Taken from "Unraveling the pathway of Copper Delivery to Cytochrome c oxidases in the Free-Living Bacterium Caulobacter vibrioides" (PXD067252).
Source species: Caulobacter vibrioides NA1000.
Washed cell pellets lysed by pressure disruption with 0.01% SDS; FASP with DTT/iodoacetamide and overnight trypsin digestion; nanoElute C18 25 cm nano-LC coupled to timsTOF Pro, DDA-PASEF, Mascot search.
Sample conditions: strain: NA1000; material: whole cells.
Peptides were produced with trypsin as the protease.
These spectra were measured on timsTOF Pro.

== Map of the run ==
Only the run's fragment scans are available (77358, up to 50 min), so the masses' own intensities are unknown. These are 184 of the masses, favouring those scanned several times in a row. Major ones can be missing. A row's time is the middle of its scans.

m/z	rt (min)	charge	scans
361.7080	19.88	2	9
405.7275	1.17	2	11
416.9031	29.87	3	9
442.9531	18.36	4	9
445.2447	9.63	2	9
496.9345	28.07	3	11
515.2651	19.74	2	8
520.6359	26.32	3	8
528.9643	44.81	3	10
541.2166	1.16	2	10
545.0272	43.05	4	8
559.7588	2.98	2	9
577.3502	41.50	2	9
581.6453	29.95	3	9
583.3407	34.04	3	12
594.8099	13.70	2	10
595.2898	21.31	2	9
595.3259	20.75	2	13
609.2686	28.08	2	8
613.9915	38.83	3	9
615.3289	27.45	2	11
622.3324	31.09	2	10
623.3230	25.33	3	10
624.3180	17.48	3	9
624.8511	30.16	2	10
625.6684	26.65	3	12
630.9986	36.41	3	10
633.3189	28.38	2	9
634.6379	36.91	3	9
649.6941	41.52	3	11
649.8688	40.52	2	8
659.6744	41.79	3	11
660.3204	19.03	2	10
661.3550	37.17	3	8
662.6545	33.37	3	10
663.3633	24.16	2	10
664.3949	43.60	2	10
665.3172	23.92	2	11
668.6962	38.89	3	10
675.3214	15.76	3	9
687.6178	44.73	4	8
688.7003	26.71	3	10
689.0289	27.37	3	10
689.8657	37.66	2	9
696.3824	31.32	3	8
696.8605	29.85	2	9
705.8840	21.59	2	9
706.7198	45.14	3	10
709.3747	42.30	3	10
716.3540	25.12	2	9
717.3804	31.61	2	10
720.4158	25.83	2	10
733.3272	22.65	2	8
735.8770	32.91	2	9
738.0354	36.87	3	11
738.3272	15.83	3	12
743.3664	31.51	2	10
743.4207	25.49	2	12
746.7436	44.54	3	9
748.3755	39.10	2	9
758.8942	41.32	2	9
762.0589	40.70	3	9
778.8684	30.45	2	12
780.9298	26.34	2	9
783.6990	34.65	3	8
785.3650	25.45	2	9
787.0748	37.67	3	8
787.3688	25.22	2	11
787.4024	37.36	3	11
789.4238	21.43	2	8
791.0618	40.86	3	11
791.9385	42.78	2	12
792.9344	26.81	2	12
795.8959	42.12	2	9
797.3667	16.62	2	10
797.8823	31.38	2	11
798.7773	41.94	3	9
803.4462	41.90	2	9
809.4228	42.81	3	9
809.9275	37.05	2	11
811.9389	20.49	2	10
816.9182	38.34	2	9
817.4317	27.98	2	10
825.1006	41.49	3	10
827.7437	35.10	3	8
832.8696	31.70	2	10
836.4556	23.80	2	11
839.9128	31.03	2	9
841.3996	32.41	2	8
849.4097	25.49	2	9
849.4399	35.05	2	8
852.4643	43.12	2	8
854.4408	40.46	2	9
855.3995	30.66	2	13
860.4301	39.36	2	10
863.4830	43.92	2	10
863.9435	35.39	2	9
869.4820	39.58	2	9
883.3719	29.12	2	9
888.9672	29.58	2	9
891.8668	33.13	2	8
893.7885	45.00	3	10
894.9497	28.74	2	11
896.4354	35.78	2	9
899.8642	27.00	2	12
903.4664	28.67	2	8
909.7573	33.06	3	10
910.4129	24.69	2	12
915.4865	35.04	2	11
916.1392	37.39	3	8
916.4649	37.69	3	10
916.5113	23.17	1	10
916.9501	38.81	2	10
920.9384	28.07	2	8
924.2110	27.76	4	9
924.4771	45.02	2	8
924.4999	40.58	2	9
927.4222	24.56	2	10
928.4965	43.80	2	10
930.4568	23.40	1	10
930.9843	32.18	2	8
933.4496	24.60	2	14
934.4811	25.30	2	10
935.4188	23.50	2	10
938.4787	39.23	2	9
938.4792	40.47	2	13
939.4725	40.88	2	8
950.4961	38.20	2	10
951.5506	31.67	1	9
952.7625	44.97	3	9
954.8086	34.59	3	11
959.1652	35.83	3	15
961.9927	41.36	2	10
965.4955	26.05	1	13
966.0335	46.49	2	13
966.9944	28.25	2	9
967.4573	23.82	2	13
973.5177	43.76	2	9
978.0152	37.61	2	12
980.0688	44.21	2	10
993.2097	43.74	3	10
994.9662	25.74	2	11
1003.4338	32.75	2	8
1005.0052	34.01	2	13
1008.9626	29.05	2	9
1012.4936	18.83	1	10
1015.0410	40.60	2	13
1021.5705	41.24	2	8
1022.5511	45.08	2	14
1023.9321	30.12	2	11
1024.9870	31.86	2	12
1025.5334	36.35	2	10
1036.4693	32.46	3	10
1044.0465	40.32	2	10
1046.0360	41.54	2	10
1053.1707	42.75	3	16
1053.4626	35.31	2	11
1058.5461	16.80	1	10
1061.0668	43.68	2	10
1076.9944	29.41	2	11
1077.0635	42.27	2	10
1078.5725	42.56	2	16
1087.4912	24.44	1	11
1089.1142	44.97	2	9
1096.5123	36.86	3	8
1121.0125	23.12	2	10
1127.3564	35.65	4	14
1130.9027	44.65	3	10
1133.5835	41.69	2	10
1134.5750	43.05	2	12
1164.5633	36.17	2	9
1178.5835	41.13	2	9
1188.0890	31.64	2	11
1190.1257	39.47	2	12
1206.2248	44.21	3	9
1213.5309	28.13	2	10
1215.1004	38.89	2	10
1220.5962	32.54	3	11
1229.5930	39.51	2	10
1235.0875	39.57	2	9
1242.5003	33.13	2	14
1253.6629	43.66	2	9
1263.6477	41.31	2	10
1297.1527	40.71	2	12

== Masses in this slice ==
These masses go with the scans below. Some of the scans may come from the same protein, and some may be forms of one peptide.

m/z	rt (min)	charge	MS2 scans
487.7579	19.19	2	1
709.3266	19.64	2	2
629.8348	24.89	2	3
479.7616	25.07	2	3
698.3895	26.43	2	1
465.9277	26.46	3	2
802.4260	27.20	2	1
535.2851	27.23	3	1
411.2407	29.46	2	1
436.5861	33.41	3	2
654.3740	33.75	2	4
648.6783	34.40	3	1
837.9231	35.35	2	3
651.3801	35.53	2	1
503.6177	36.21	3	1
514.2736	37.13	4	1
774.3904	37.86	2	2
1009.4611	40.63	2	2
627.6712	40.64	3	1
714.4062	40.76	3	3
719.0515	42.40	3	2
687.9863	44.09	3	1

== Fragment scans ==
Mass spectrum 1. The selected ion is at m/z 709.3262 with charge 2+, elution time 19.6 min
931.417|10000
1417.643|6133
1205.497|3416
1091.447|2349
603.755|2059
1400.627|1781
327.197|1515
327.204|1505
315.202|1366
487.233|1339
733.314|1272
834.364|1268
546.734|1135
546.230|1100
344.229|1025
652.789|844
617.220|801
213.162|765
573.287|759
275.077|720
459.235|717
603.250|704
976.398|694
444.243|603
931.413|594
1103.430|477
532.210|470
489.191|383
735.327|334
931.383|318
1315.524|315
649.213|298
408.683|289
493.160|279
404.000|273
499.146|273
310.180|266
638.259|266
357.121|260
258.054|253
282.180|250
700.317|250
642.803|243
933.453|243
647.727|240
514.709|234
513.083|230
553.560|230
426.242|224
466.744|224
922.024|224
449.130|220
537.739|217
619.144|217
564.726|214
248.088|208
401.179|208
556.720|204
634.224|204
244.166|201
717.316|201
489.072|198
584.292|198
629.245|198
Labelled peaks: y8+ = 931.42 | parent+ = 1417.64 | y10+ = 1205.50 | y9+ = 1091.45 | b3+ = 327.20 | y3+ = 315.20 | b4+ = 487.23 | y6+ = 733.31 | y7+ = 834.36 | y9++ isotope = 546.73 | y9++ = 546.23 | y11++ = 652.79 | int. PTC[Carbamidomethyl]EE = 617.22 | b2+ = 213.16 | y5+ = 573.29 | a4+ = 459.24 | y10++ = 603.25 | y4+ = 444.24 | b9+ = 1103.43 | y7-H2O++ = 408.68 | b3-NH3+ = 310.18 | parent-H2O++ = 700.32 | y4-H2O+ = 426.24 | b5+ = 584.29
Candidate sequences:
  LVNC[Carbamidomethyl]PTC[Carbamidomethyl]EEPAK, 0.99
Source protein: Serine acetyltransferase (CCNA_02734, A0A0H3CBB9)

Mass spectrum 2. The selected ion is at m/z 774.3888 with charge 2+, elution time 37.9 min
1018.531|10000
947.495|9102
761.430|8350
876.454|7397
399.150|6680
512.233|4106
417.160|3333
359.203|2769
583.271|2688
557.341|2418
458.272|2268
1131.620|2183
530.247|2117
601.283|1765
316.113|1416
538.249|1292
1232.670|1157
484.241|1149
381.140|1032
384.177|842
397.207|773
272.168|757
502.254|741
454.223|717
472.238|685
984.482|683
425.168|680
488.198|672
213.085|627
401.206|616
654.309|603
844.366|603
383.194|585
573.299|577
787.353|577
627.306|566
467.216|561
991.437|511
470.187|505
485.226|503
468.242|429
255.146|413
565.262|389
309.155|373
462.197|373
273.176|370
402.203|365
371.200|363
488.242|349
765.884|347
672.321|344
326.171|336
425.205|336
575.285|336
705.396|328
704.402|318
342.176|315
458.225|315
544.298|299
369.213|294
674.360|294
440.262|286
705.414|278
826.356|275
Labelled peaks: y10+ = 1018.53 | y9+ = 947.50 | y7+ = 761.43 | y8+ = 876.45 | b4-H2O+ = 399.15 | b5-H2O+ = 512.23 | b4+ = 417.16 | y3+ = 359.20 | b6-H2O+ = 583.27 | y5+ = 557.34 | y4+ = 458.27 | y11+ = 1131.62 | b5+ = 530.25 | b6+ = 601.28 | b3+ = 316.11 | y12+ = 1232.67 | y2+ = 272.17 | a5+ = 502.25 | b7-H2O+ = 654.31 | b9+ = 844.37 | b8+ = 787.35 | b10+ = 991.44 | y2-NH3+ = 255.15 | parent-NH3++ = 765.88 | b7+ = 672.32 | y6+ = 704.40 | y3-NH3+ = 342.18 | y4-H2O+ = 440.26 | b9-H2O+ = 826.36
Candidate sequences:
  DAETLAADGFVVSPR, 0.99
Source protein: Glutathione hydrolase proenzyme (CCNA_00565, A0A0H3C5S0)

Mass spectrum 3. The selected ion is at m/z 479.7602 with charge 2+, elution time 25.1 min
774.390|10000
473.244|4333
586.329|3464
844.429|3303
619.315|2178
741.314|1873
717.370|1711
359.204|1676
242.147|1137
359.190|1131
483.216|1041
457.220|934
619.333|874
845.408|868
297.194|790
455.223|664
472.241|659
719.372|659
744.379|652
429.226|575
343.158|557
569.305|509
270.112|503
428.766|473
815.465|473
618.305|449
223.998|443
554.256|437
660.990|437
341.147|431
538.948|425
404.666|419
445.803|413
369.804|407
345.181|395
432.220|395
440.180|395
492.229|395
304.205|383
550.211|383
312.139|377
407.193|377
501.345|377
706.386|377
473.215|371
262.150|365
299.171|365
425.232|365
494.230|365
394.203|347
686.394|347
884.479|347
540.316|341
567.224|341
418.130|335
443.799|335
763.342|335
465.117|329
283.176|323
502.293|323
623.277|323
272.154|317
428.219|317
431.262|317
Labelled peaks: y7+ = 774.39 | y4+ = 473.24 | y5+ = 586.33 | y6+ = 717.37 | y3+ = 359.20 | b3+ = 242.15 | y6++ = 359.19 | y5-NH3+ = 569.31
Candidate sequences:
  LAGMINSPR, 0.99
Source protein: Glutathione hydrolase proenzyme (CCNA_00565, A0A0H3C5S0)

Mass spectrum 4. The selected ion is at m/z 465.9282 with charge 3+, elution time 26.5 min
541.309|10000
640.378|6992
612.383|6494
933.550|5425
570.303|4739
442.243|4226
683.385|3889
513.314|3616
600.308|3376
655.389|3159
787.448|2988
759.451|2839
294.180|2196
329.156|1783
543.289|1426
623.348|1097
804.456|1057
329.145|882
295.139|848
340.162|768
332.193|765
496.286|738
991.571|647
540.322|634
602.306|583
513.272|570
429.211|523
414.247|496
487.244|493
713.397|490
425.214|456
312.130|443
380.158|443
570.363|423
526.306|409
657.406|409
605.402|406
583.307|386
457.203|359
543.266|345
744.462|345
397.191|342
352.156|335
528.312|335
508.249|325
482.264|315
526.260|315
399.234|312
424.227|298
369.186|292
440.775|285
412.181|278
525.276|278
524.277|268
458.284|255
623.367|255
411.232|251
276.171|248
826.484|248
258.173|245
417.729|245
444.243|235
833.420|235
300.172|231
Labelled peaks: b6+ = 570.30 | b4+ = 442.24 | b7+ = 683.39 | y7+ = 600.31 | a7+ = 655.39 | y6+ = 543.29 | int. PNGA = 340.16 | y4+ = 332.19 | b5+ = 513.27 | y5-NH3+ = 429.21 | a4+ = 414.25 | y8+ = 713.40 | b4-NH3+ = 425.21 | y13-NH3++ = 583.31 | y6-NH3+ = 526.26 | b4-H2O+ = 424.23 | b11-NH3++ = 524.28 | y9+ = 826.48
Candidate sequences:
  RGEVAGLLGPNGAGK, 0.99
Source protein: Lipopolysaccharide export system ATP-binding protein LptB (CCNA_03714, A0A0H3CCX7)

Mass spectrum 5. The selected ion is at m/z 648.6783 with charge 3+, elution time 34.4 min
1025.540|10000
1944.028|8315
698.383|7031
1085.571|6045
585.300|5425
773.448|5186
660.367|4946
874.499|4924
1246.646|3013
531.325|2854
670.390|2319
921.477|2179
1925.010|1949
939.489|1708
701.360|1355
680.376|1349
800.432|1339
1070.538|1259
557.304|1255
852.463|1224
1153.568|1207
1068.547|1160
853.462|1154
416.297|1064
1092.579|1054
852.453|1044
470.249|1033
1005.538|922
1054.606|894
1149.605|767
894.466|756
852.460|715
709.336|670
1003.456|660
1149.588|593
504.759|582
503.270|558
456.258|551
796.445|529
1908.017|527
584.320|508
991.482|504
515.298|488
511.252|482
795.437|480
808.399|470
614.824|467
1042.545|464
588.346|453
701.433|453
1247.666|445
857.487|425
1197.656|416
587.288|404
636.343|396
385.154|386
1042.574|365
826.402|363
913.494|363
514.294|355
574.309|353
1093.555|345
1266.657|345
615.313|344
Labelled peaks: parent+ = 1944.03 | b6+ = 698.38 | b5+ = 585.30 | y6+ = 773.45 | y5+ = 660.37 | y7+ = 874.50 | y11+ = 1246.65 | y4+ = 531.33 | a6+ = 670.39 | b9-H2O+ = 921.48 | b9+ = 939.49 | y12++ = 680.38 | b10+ = 1070.54 | a5+ = 557.30 | b11-H2O+ = 1153.57 | y3+ = 416.30 | y9+ = 1092.58 | b9++ = 470.25 | y8+ = 1005.54 | b8+ = 852.46 | y10+ = 1149.59 | y8++ = 503.27 | b4+ = 456.26 | b7+ = 795.44 | y11-H2O++ = 614.82 | int. PGSMTL = 587.29 | y4-NH3+ = 514.29 | b12-H2O+ = 1266.66 | y11-NH3++ = 615.31
Candidate sequences:
  LREGELPGSMTLEDLKR, 0.99
Source protein: Glutathione hydrolase proenzyme (CCNA_00565, A0A0H3C5S0)

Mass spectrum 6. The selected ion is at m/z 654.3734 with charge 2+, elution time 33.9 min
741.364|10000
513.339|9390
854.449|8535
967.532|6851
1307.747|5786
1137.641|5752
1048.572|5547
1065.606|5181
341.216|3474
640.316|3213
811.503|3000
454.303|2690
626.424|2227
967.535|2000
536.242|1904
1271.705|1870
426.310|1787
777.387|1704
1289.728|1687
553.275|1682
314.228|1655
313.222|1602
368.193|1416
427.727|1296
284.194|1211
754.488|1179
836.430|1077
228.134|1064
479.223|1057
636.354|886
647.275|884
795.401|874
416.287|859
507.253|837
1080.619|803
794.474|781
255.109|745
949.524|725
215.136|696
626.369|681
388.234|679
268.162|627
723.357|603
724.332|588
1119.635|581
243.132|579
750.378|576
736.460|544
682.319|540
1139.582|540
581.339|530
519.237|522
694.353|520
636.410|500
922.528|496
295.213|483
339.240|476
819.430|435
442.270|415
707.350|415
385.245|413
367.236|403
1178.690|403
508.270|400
Labelled peaks: y6+ = 741.36 | y7+ = 854.45 | y8+ = 967.53 | parent+ = 1307.75 | y10+ = 1137.64 | b4+ = 341.22 | y5+ = 640.32 | b5+ = 454.30 | a5+ = 426.31 | a4+ = 313.22 | y7++ = 427.73 | y7-H2O+ = 836.43 | b3+ = 228.13 | y9+ = 1080.62 | y8-H2O+ = 949.52 | y3+ = 388.23 | y6-H2O+ = 723.36 | y6-NH3+ = 724.33 | y10-H2O+ = 1119.64 | y4-NH3+ = 508.27
Candidate sequences:
  GIGILITDHNVR, 0.99
Source protein: Lipopolysaccharide export system ATP-binding protein LptB (CCNA_03714, A0A0H3CCX7)

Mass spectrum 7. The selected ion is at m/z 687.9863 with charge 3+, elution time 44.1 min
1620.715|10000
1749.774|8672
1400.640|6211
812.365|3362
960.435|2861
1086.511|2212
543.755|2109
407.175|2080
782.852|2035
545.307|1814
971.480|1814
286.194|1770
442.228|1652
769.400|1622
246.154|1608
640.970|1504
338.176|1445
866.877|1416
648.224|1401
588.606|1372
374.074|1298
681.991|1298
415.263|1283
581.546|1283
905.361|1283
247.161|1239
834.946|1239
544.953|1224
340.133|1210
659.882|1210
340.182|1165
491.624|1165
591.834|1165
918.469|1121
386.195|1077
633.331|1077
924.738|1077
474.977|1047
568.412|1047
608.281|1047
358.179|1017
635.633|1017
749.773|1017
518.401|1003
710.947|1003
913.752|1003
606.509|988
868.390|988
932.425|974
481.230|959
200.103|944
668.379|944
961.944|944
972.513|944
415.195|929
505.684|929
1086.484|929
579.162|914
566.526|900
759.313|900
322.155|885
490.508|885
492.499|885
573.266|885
Labelled peaks: y14+ = 1620.72 | y15+ = 1749.77 | y12+ = 1400.64 | y17++ = 960.44 | y10+ = 1086.51 | y10++ = 543.76 | int. GYW = 407.18 | y5+ = 545.31 | y9+ = 971.48 | b5+ = 442.23 | y7+ = 769.40 | y2+ = 246.15 | y15-NH3++ = 866.88 | parent-H2O+++ = 681.99 | b3+ = 200.10 | y4-NH3+ = 415.20 | b14++ = 759.31
Candidate sequences:
  AAGLEGYWQDAMHSLADAR, 0.99
Source protein: Omega-aminotransferase (aptA, Q9A3Q9)

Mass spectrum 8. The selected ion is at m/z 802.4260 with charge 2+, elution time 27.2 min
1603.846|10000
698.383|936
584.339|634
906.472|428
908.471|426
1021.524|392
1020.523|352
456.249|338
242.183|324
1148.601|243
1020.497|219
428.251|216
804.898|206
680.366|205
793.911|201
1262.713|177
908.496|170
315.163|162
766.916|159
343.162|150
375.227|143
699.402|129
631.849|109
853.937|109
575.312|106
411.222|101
Labelled peaks: parent+ = 1603.85 | b7+ = 698.38 | b6+ = 584.34 | y8+ = 906.47 | y9+ isotope = 1021.52 | y9+ = 1020.52 | b5+ = 456.25 | y10+ = 1148.60 | a5+ = 428.25 | b7-H2O+ = 680.37 | parent-NH3++ = 793.91 | y14++ = 766.92 | b4+ = 343.16 | y5+ = 575.31
Candidate sequences:
  AGDVLKNPAYAETVR, 0.90
Source protein: Glutathione hydrolase proenzyme (CCNA_00565, A0A0H3C5S0)

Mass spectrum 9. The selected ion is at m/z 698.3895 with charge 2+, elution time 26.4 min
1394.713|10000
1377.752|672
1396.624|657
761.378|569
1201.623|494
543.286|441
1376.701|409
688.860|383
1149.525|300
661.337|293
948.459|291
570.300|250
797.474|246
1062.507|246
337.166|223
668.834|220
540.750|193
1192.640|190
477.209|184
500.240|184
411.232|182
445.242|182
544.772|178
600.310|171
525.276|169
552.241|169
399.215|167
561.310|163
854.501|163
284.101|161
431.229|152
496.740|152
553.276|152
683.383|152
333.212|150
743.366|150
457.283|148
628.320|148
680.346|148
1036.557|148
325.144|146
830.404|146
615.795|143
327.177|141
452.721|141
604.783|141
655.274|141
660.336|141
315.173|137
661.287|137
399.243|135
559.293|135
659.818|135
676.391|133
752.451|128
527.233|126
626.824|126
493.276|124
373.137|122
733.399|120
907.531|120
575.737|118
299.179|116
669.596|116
The same neutral mass as scan 4, at another charge and at about the same time. Recurring here: scan 4's b6+, b7+, y6+ and y7+.
Labelled peaks: y6+ = 543.29 | b6+ = 570.30 | b13+ = 1192.64 | y7+ = 600.31 | b12++ = 561.31 | b6-NH3+ = 553.28 | b7+ = 683.38 | a3+ = 315.17
Candidate sequences:
  RGEVAGLLGPNGAGK, 0.90
Source protein: Lipopolysaccharide export system ATP-binding protein LptB (CCNA_03714, A0A0H3CCX7)

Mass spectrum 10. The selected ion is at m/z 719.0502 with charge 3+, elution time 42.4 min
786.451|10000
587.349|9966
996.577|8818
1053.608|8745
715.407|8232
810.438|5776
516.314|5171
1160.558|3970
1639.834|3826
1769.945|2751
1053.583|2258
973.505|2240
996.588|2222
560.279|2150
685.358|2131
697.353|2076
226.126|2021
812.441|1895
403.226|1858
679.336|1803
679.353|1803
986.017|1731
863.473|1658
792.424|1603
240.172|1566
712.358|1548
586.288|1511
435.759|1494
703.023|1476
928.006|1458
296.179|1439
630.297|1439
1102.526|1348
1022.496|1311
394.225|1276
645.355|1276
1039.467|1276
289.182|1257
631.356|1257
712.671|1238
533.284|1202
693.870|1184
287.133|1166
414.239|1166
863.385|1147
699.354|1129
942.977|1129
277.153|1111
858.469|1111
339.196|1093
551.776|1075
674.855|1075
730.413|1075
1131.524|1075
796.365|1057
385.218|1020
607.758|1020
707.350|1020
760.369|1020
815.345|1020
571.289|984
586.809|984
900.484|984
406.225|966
Labelled peaks: y7+ = 786.45 | y5+ = 587.35 | y10+ = 1053.61 | y6+ = 715.41 | b9+ = 810.44 | y4+ = 516.31 | b17+ = 1639.83 | b10+ = 973.51 | y9+ = 996.59 | b8+ = 697.35 | y3+ = 403.23 | b8-H2O+ = 679.34 | y19++ = 986.02 | b9-H2O+ = 792.42 | b11+ = 1102.53 | y2-NH3+ = 287.13 | int. LY = 277.15 | y3-H2O+ = 385.22
Candidate sequences:
  IAAEGPSALYEGPIAQAIVER, 0.99
Source protein: Glutathione hydrolase proenzyme (CCNA_00565, A0A0H3C5S0)

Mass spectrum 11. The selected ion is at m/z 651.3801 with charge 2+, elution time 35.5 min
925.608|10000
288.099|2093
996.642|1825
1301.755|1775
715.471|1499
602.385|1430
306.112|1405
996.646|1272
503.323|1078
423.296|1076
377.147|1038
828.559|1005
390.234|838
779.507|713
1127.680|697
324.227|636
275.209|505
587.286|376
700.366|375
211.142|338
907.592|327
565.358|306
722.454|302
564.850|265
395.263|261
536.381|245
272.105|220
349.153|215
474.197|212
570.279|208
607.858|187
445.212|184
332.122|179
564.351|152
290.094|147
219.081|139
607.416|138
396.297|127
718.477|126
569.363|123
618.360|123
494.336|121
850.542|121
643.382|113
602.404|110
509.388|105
Labelled peaks: y8+ = 925.61 | b3-H2O+ = 288.10 | parent+ = 1301.76 | y6+ = 715.47 | y5+ = 602.39 | b3+ = 306.11 | y9+ = 996.65 | y4+ = 503.32 | int. PLIV = 423.30 | b4+ = 377.15 | y7+ = 828.56 | y3+ = 390.23 | y10+ = 1127.68 | int. PLI = 324.23 | y2+ = 275.21 | b6+ = 587.29 | b7+ = 700.37 | int. PL = 211.14 | y8-H2O+ = 907.59 | int. APLI = 395.26 | int. PLIVL = 536.38 | a4+ = 349.15 | b5+ = 474.20 | y11++ = 607.86 | y10++ = 564.35 | int. SM = 219.08
Candidate sequences:
  SSMAPLIVLDKK, 0.99
Source protein: Glutathione hydrolase proenzyme (CCNA_00565, A0A0H3C5S0)

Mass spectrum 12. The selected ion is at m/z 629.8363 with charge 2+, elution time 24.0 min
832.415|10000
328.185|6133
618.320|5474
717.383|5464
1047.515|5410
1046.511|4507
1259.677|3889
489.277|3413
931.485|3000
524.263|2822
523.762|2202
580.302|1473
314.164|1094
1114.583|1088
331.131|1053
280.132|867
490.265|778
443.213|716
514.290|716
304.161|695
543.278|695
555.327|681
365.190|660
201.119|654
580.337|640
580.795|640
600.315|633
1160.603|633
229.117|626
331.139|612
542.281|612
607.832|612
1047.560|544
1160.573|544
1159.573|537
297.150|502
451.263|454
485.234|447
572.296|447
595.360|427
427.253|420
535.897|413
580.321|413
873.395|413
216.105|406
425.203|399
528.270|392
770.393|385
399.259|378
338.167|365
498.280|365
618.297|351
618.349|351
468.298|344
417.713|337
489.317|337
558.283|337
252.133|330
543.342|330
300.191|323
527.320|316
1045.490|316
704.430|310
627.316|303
Labelled peaks: nothing assigned
Candidate sequences: unidentified

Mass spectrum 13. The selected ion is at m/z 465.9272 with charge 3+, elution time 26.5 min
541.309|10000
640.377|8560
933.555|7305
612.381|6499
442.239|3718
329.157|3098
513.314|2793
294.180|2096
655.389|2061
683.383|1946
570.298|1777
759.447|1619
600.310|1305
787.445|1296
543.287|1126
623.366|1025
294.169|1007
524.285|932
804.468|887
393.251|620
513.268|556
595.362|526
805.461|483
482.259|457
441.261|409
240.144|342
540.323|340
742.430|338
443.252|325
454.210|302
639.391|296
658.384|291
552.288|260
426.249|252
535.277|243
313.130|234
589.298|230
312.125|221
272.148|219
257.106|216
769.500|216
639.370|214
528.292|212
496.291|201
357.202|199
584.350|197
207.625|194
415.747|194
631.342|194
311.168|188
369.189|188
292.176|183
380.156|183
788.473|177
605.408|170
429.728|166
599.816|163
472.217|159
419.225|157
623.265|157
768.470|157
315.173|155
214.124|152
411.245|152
The same precursor as scan 4 and at about the same time. Shared peaks include scan 4's b4+, b6+, b7+, y6+ and y7+.
Labelled peaks: b4+ = 442.24 | a7+ = 655.39 | b7+ = 683.38 | b6+ = 570.30 | y7+ = 600.31 | y6+ = 543.29 | b11-NH3++ = 524.29 | b6-H2O+ = 552.29 | y6++ = 272.15 | y8++ = 357.20 | a3+ = 315.17
Candidate sequences:
  RGEVAGLLGPNGAGK, 0.90
Source protein: Lipopolysaccharide export system ATP-binding protein LptB (CCNA_03714, A0A0H3CCX7)

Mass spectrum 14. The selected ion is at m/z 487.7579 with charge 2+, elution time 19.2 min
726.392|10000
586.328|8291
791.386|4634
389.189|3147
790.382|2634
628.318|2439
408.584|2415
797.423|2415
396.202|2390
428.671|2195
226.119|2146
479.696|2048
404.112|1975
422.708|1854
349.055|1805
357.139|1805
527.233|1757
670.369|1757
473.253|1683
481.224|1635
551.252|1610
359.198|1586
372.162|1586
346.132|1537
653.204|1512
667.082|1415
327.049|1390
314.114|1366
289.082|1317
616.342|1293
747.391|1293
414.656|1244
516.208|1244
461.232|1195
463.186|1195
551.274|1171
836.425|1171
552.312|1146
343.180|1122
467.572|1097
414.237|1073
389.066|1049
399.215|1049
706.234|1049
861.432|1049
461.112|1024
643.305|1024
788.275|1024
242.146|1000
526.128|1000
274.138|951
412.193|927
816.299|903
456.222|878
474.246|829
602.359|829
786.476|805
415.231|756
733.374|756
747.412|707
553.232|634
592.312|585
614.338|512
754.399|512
Compared with scan 3, the neutral mass is about 16.00 Da heavier. The peaks in common include that scan's b3+, y3+, y4+ and y5+. Moved by the same mass: scan 3's y6+ to 733.37, y7+ to 790.38.
Labelled peaks: y7-CH4SO+ = 726.39 | y5+ = 586.33 | b4+ = 389.19 | y7+ = 790.38 | y8-CH4SO+ = 797.42 | y8-NH3++ = 422.71 | y4+ = 473.25 | y3+ = 359.20 | b6-CH4SO+ = 552.31 | y8+ = 861.43 | b3+ = 242.15 | y4-NH3+ = 456.22 | y6+ = 733.37
Candidate sequences:
  LAGM[Oxidation]INSPR, 0.99
Source protein: Glutathione hydrolase proenzyme (CCNA_00565, A0A0H3C5S0)

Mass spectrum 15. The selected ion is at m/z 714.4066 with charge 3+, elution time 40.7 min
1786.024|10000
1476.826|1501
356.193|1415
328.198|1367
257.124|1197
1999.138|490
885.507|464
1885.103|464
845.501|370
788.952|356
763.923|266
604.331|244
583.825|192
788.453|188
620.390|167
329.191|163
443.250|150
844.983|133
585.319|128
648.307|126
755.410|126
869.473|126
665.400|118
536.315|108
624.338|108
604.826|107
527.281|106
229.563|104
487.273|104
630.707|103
Labelled peaks: y16+ = 1786.02 | y13+ = 1476.83 | b4+ = 356.19 | a4+ = 328.20 | b3+ = 257.12 | y18+ = 1999.14 | y17+ = 1885.10 | y14++ isotope = 788.95 | y10++ = 583.83 | y14++ = 788.45 | int. PLVPGR = 620.39 | y15++ = 844.98 | b7+ = 665.40 | y4+ = 536.32
Candidate sequences:
  AANVPLVPGRPPPPELFELK, 0.90
Source protein: Putative pyruvate, phosphate dikinase regulatory protein (CC_0001, Q9AC59)

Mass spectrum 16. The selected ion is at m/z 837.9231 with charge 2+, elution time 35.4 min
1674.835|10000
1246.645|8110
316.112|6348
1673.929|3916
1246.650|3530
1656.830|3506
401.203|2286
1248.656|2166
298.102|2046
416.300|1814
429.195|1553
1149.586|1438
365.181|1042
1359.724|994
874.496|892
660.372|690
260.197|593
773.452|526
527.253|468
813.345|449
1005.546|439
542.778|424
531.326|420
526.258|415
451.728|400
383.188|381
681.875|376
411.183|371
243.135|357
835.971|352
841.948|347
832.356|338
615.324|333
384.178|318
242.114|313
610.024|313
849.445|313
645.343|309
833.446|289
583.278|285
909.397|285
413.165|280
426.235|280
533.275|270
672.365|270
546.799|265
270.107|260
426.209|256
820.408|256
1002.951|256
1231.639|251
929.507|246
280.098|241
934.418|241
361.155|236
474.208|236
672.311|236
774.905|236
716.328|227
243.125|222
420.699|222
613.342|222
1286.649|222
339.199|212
Against scan 5, the neutral mass is about 269.18 Da lighter. The peaks in common include that scan's y3+, y4+, y5+, y6+, y7+, y8+, y10+ and y11+. Shifted by that mass: that scan's b5+ to 316.11 (b3+ here), b6+ to 429.20 (b4+ here), b7+ to 526.26 (b5+ here), b8+ to 583.28 (b6+ here).
Labelled peaks: parent+ = 1674.84 | y11+ = 1246.65 | b3+ = 316.11 | a4+ = 401.20 | b3-H2O+ = 298.10 | y3+ = 416.30 | b4+ = 429.20 | y10+ = 1149.59 | y12+ = 1359.72 | y7+ = 874.50 | y5+ = 660.37 | y6+ = 773.45 | y8+ = 1005.55 | y4+ = 531.33 | b5+ = 526.26 | b4-H2O+ = 411.18 | int. EL = 243.14 | y11-NH3++ = 615.32 | int. PGS = 242.11 | b6+ = 583.28 | y9++ = 546.80
Candidate sequences:
  EGELPGSMTLEDLKR, 0.99
Source protein: Glutathione hydrolase proenzyme (CCNA_00565, A0A0H3C5S0)

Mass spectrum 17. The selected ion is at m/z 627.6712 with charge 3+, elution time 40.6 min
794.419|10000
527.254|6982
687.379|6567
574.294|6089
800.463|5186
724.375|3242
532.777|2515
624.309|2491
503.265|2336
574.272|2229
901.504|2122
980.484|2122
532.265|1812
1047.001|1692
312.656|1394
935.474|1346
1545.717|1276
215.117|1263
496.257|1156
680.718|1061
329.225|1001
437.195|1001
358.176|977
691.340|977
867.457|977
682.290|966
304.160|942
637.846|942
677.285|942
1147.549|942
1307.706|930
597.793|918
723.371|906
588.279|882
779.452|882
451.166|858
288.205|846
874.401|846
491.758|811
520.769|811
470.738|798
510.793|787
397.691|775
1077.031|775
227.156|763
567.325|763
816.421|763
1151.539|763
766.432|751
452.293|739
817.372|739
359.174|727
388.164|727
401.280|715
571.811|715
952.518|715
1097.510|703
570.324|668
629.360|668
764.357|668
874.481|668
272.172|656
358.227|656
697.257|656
Labelled peaks: b8+ = 794.42 | b5+ = 527.25 | y6+ = 687.38 | y5+ = 574.29 | y7+ = 800.46 | b6+ = 624.31 | y4+ = 503.27 | y8+ = 901.50 | b9+ = 980.48 | b10-H2O++ = 532.27 | b6++ = 312.66 | y3-NH3+ = 358.18 | y2+ = 304.16 | b12+ = 1307.71 | b7+ = 723.37 | y11++ = 629.36
Candidate sequences:
  RGPTDPVAWTLLAQAER, 0.99
Source protein: Glutathione hydrolase proenzyme (CCNA_00565, A0A0H3C5S0)

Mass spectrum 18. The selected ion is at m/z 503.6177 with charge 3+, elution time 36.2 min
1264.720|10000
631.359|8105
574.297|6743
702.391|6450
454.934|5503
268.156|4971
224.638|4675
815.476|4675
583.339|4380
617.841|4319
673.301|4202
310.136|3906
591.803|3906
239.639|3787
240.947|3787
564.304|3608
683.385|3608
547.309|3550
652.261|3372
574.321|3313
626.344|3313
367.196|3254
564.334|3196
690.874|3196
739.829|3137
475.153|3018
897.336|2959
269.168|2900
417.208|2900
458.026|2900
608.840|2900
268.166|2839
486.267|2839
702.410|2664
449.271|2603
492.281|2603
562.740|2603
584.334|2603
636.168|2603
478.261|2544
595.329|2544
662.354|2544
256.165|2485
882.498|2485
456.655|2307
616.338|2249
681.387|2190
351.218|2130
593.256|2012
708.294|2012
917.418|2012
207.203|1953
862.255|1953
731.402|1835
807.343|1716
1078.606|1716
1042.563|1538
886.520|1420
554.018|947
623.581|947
Labelled peaks: y12+ = 1264.72 | y5+ = 631.36 | y6+ = 702.39 | y7+ = 815.48 | y11++ = 583.34 | int. PVA = 268.17 | b5+ = 486.27 | int. ALA = 256.17 | y13++ = 681.39 | y8+ = 886.52
Candidate sequences:
  FPVAAHALAYLAHK, 0.99
Source protein: Rrf2 family protein (CCNA_00131, A0A0H3C5A0)

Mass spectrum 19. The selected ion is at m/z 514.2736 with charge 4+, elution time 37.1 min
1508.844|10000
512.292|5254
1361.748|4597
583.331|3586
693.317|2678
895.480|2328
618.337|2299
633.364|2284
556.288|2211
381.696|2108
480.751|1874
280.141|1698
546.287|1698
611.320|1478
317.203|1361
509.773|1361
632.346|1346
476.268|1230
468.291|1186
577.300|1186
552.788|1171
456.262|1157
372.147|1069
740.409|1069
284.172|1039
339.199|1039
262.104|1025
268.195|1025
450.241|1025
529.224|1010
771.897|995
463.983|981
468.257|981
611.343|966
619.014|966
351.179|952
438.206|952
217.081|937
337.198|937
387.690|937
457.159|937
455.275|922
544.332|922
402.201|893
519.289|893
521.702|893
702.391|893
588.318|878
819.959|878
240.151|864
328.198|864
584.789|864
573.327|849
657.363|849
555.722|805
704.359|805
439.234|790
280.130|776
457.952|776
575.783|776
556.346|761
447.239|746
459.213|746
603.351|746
Labelled peaks: y14+ = 1508.84 | y9++ = 512.29 | y13+ = 1361.75 | y11++ = 583.33 | b6+ = 693.32 | b9++ = 480.75 | int. AAH = 280.14 | parent-H2O++++ = 509.77 | y4+ = 468.29 | y2+ = 284.17 | a3+ = 262.10 | b5-NH3+ = 529.22 | int. AAHA = 351.18 | y3-H2O+ = 337.20 | y6+ = 702.39 | b11++ = 584.79 | b11-H2O++ = 575.78
Candidate sequences:
  SDSQKFPVAAHALAYLAHK, 0.99
Source protein: Rrf2 family protein (CCNA_00131, A0A0H3C5A0)

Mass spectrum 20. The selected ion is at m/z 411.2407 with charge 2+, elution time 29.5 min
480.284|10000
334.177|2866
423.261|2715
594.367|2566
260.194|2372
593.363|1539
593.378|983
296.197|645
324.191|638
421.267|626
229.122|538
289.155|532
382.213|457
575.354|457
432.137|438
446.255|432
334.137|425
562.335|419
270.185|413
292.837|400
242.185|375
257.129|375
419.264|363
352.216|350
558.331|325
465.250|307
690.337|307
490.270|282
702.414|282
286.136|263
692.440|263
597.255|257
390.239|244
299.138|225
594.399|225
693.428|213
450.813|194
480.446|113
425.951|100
Labelled peaks: y4+ = 480.28 | int. IGY = 334.18 | y3+ = 423.26 | y2+ = 260.19 | y5+ = 593.36 | b3-H2O+ = 324.19 | b2+ = 229.12 | y2-H2O+ = 242.19 | y6+ = 692.44
Candidate sequences:
  EVIGYLK, 0.99
Source protein: Lipopolysaccharide export system ATP-binding protein LptB (CCNA_03714, A0A0H3CCX7)

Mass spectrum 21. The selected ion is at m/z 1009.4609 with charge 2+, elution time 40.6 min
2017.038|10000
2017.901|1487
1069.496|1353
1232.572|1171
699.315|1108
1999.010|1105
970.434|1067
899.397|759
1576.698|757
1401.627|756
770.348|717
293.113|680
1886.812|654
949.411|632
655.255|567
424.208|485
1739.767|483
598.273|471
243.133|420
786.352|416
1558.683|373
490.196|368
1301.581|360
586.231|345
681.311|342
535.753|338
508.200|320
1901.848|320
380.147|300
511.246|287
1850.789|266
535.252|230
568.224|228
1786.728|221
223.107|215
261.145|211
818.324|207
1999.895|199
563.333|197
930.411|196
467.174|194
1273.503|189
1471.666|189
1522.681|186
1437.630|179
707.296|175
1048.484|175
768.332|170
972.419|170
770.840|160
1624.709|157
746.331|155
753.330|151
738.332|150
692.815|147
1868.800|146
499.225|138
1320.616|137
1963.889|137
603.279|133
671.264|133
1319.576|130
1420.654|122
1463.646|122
Labelled peaks: parent+ = 2017.90 | b10+ = 1069.50 | b11+ = 1232.57 | b6+ = 699.32 | b9+ = 970.43 | b8+ = 899.40 | b15-H2O+ = 1576.70 | b7+ = 770.35 | b17+ = 1886.81 | y8+ = 949.41 | y3+ = 424.21 | b16-H2O+ = 1739.77 | y5+ = 598.27 | y2-H2O+ = 243.13 | y7+ = 786.35 | b12-H2O+ = 1301.58 | b5+ = 586.23 | b6-H2O+ = 681.31 | int. SYE = 380.15 | y4+ = 511.25 | b10++ = 535.25 | b5-H2O+ = 568.22 | y2+ = 261.15 | b4-H2O+ = 467.17 | y9+ = 1048.48 | y7-H2O+ = 768.33 | b17-H2O+ = 1868.80 | b12+ = 1319.58 | b13+ = 1420.65
Candidate sequences:
  TMDHTLAEAVYSTSSYEI, 0.99
Source protein: Serine acetyltransferase (CCNA_02734, A0A0H3CBB9)

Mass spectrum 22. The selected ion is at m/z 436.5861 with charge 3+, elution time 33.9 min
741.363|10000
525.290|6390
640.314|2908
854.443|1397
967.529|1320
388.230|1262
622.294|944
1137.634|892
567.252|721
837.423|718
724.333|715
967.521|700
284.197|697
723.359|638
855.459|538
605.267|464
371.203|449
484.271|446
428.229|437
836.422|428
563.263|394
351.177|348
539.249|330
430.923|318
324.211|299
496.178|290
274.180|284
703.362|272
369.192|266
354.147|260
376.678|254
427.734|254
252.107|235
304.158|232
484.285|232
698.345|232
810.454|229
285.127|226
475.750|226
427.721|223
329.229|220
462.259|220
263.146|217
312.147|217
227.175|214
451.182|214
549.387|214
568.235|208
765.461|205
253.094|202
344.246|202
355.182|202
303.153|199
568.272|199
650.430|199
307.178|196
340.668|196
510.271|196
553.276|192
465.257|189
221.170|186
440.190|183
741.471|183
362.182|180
The same neutral mass as scan 6, at another charge and at about the same time. Shared peaks include that scan's y3+, y5+, y6+, y7+, y7++, y8+ and y10+.
Labelled peaks: y6+ = 741.36 | y4+ = 525.29 | y5+ = 640.31 | y7+ = 854.44 | y8+ = 967.53 | y3+ = 388.23 | y5-H2O+ = 622.29 | y10+ = 1137.63 | y7-NH3+ = 837.42 | y6-NH3+ = 724.33 | int. IGI = 284.20 | y6-H2O+ = 723.36 | y3-NH3+ = 371.20 | y8++ = 484.27 | int. HNV = 351.18 | y7++ = 427.73 | int. HN = 252.11 | y8-NH3++ = 475.75 | y4++ = 263.15 | y5-NH3++ = 312.15 | int. IL = 227.18 | b8-H2O+ = 765.46 | int. DH = 253.09 | b7-H2O+ = 650.43 | y6-H2O++ = 362.18
Candidate sequences:
  GIGILITDHNVR, 0.99
Source protein: Lipopolysaccharide export system ATP-binding protein LptB (CCNA_03714, A0A0H3CCX7)

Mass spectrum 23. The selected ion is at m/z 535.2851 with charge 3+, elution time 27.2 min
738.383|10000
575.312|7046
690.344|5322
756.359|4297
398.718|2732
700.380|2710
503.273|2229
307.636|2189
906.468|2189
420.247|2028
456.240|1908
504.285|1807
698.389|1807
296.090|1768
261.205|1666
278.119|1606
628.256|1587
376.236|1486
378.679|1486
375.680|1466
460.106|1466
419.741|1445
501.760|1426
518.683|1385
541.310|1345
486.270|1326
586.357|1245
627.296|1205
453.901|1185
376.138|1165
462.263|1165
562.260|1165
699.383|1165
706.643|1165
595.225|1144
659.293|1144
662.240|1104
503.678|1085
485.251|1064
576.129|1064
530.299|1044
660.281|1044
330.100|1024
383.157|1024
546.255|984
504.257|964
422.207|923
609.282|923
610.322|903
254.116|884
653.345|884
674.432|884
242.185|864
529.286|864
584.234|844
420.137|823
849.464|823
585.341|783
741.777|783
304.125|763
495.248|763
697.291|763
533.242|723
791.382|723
Same neutral mass as scan 8, at another charge and at about the same time. Shared peaks include scan 8's b5+, b7+, y5+ and y8+.
Labelled peaks: y6+ = 738.38 | y5+ = 575.31 | y8+ = 906.47 | b5+ = 456.24 | y4+ = 504.29 | b7+ = 698.39 | y9-H2O++ = 501.76 | y4-H2O+ = 486.27 | parent-H2O+++ = 529.29
Candidate sequences:
  AGDVLKNPAYAETVR, 0.90
Source protein: Glutathione hydrolase proenzyme (CCNA_00565, A0A0H3C5S0)

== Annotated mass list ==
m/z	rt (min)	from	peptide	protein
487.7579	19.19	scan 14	LAGM[Oxidation]INSPR	Glutathione hydrolase proenzyme (A0A0H3C5S0)
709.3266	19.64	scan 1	LVNC[Carbamidomethyl]PTC[Carbamidomethyl]EEPAK	Serine acetyltransferase (A0A0H3CBB9)
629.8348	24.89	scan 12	unknown	-
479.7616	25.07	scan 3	LAGMINSPR	Glutathione hydrolase proenzyme (A0A0H3C5S0)
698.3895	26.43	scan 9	RGEVAGLLGPNGAGK	Lipopolysaccharide export system ATP-binding protein LptB (A0A0H3CCX7)
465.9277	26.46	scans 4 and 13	RGEVAGLLGPNGAGK	Lipopolysaccharide export system ATP-binding protein LptB (A0A0H3CCX7)
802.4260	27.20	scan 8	AGDVLKNPAYAETVR	Glutathione hydrolase proenzyme (A0A0H3C5S0)
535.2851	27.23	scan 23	AGDVLKNPAYAETVR	Glutathione hydrolase proenzyme (A0A0H3C5S0)
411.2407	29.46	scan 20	EVIGYLK	Lipopolysaccharide export system ATP-binding protein LptB (A0A0H3CCX7)
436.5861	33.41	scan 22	GIGILITDHNVR	Lipopolysaccharide export system ATP-binding protein LptB (A0A0H3CCX7)
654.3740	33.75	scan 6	GIGILITDHNVR	Lipopolysaccharide export system ATP-binding protein LptB (A0A0H3CCX7)
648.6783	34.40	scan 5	LREGELPGSMTLEDLKR	Glutathione hydrolase proenzyme (A0A0H3C5S0)
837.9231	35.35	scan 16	EGELPGSMTLEDLKR	Glutathione hydrolase proenzyme (A0A0H3C5S0)
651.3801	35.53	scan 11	SSMAPLIVLDKK	Glutathione hydrolase proenzyme (A0A0H3C5S0)
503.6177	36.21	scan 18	FPVAAHALAYLAHK	Rrf2 family protein (A0A0H3C5A0)
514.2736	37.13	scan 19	SDSQKFPVAAHALAYLAHK	Rrf2 family protein (A0A0H3C5A0)
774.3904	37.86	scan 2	DAETLAADGFVVSPR	Glutathione hydrolase proenzyme (A0A0H3C5S0)
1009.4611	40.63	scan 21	TMDHTLAEAVYSTSSYEI	Serine acetyltransferase (A0A0H3CBB9)
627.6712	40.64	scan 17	RGPTDPVAWTLLAQAER	Glutathione hydrolase proenzyme (A0A0H3C5S0)
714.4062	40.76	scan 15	AANVPLVPGRPPPPELFELK	CC_0001
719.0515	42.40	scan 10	IAAEGPSALYEGPIAQAIVER	Glutathione hydrolase proenzyme (A0A0H3C5S0)
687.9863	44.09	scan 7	AAGLEGYWQDAMHSLADAR	aptA

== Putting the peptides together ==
- Scans 1 and 21: 2 peptides of Serine acetyltransferase (CCNA_02734, A0A0H3CBB9). These scans cover residues 261-290 of its 290 residues.
- Scans 2, 3, 5, 8, 10, 11, 14, 16, 17 and 23: 8 peptides of Glutathione hydrolase proenzyme (CCNA_00565, A0A0H3C5S0). These scans cover residues 171-194, 217-231, 233-270, 315-331 and 462-473 of its 580 residues.
- Scans 4, 6, 9, 13, 20 and 22: 3 peptides of Lipopolysaccharide export system ATP-binding protein LptB (CCNA_03714, A0A0H3CCX7). These scans cover residues 35-49, 184-190 and 193-204 of its 252 residues.
- Scans 18 and 19: 2 peptides of Rrf2 family protein (CCNA_00131, A0A0H3C5A0). These scans cover residues 2-20 of its 140 residues.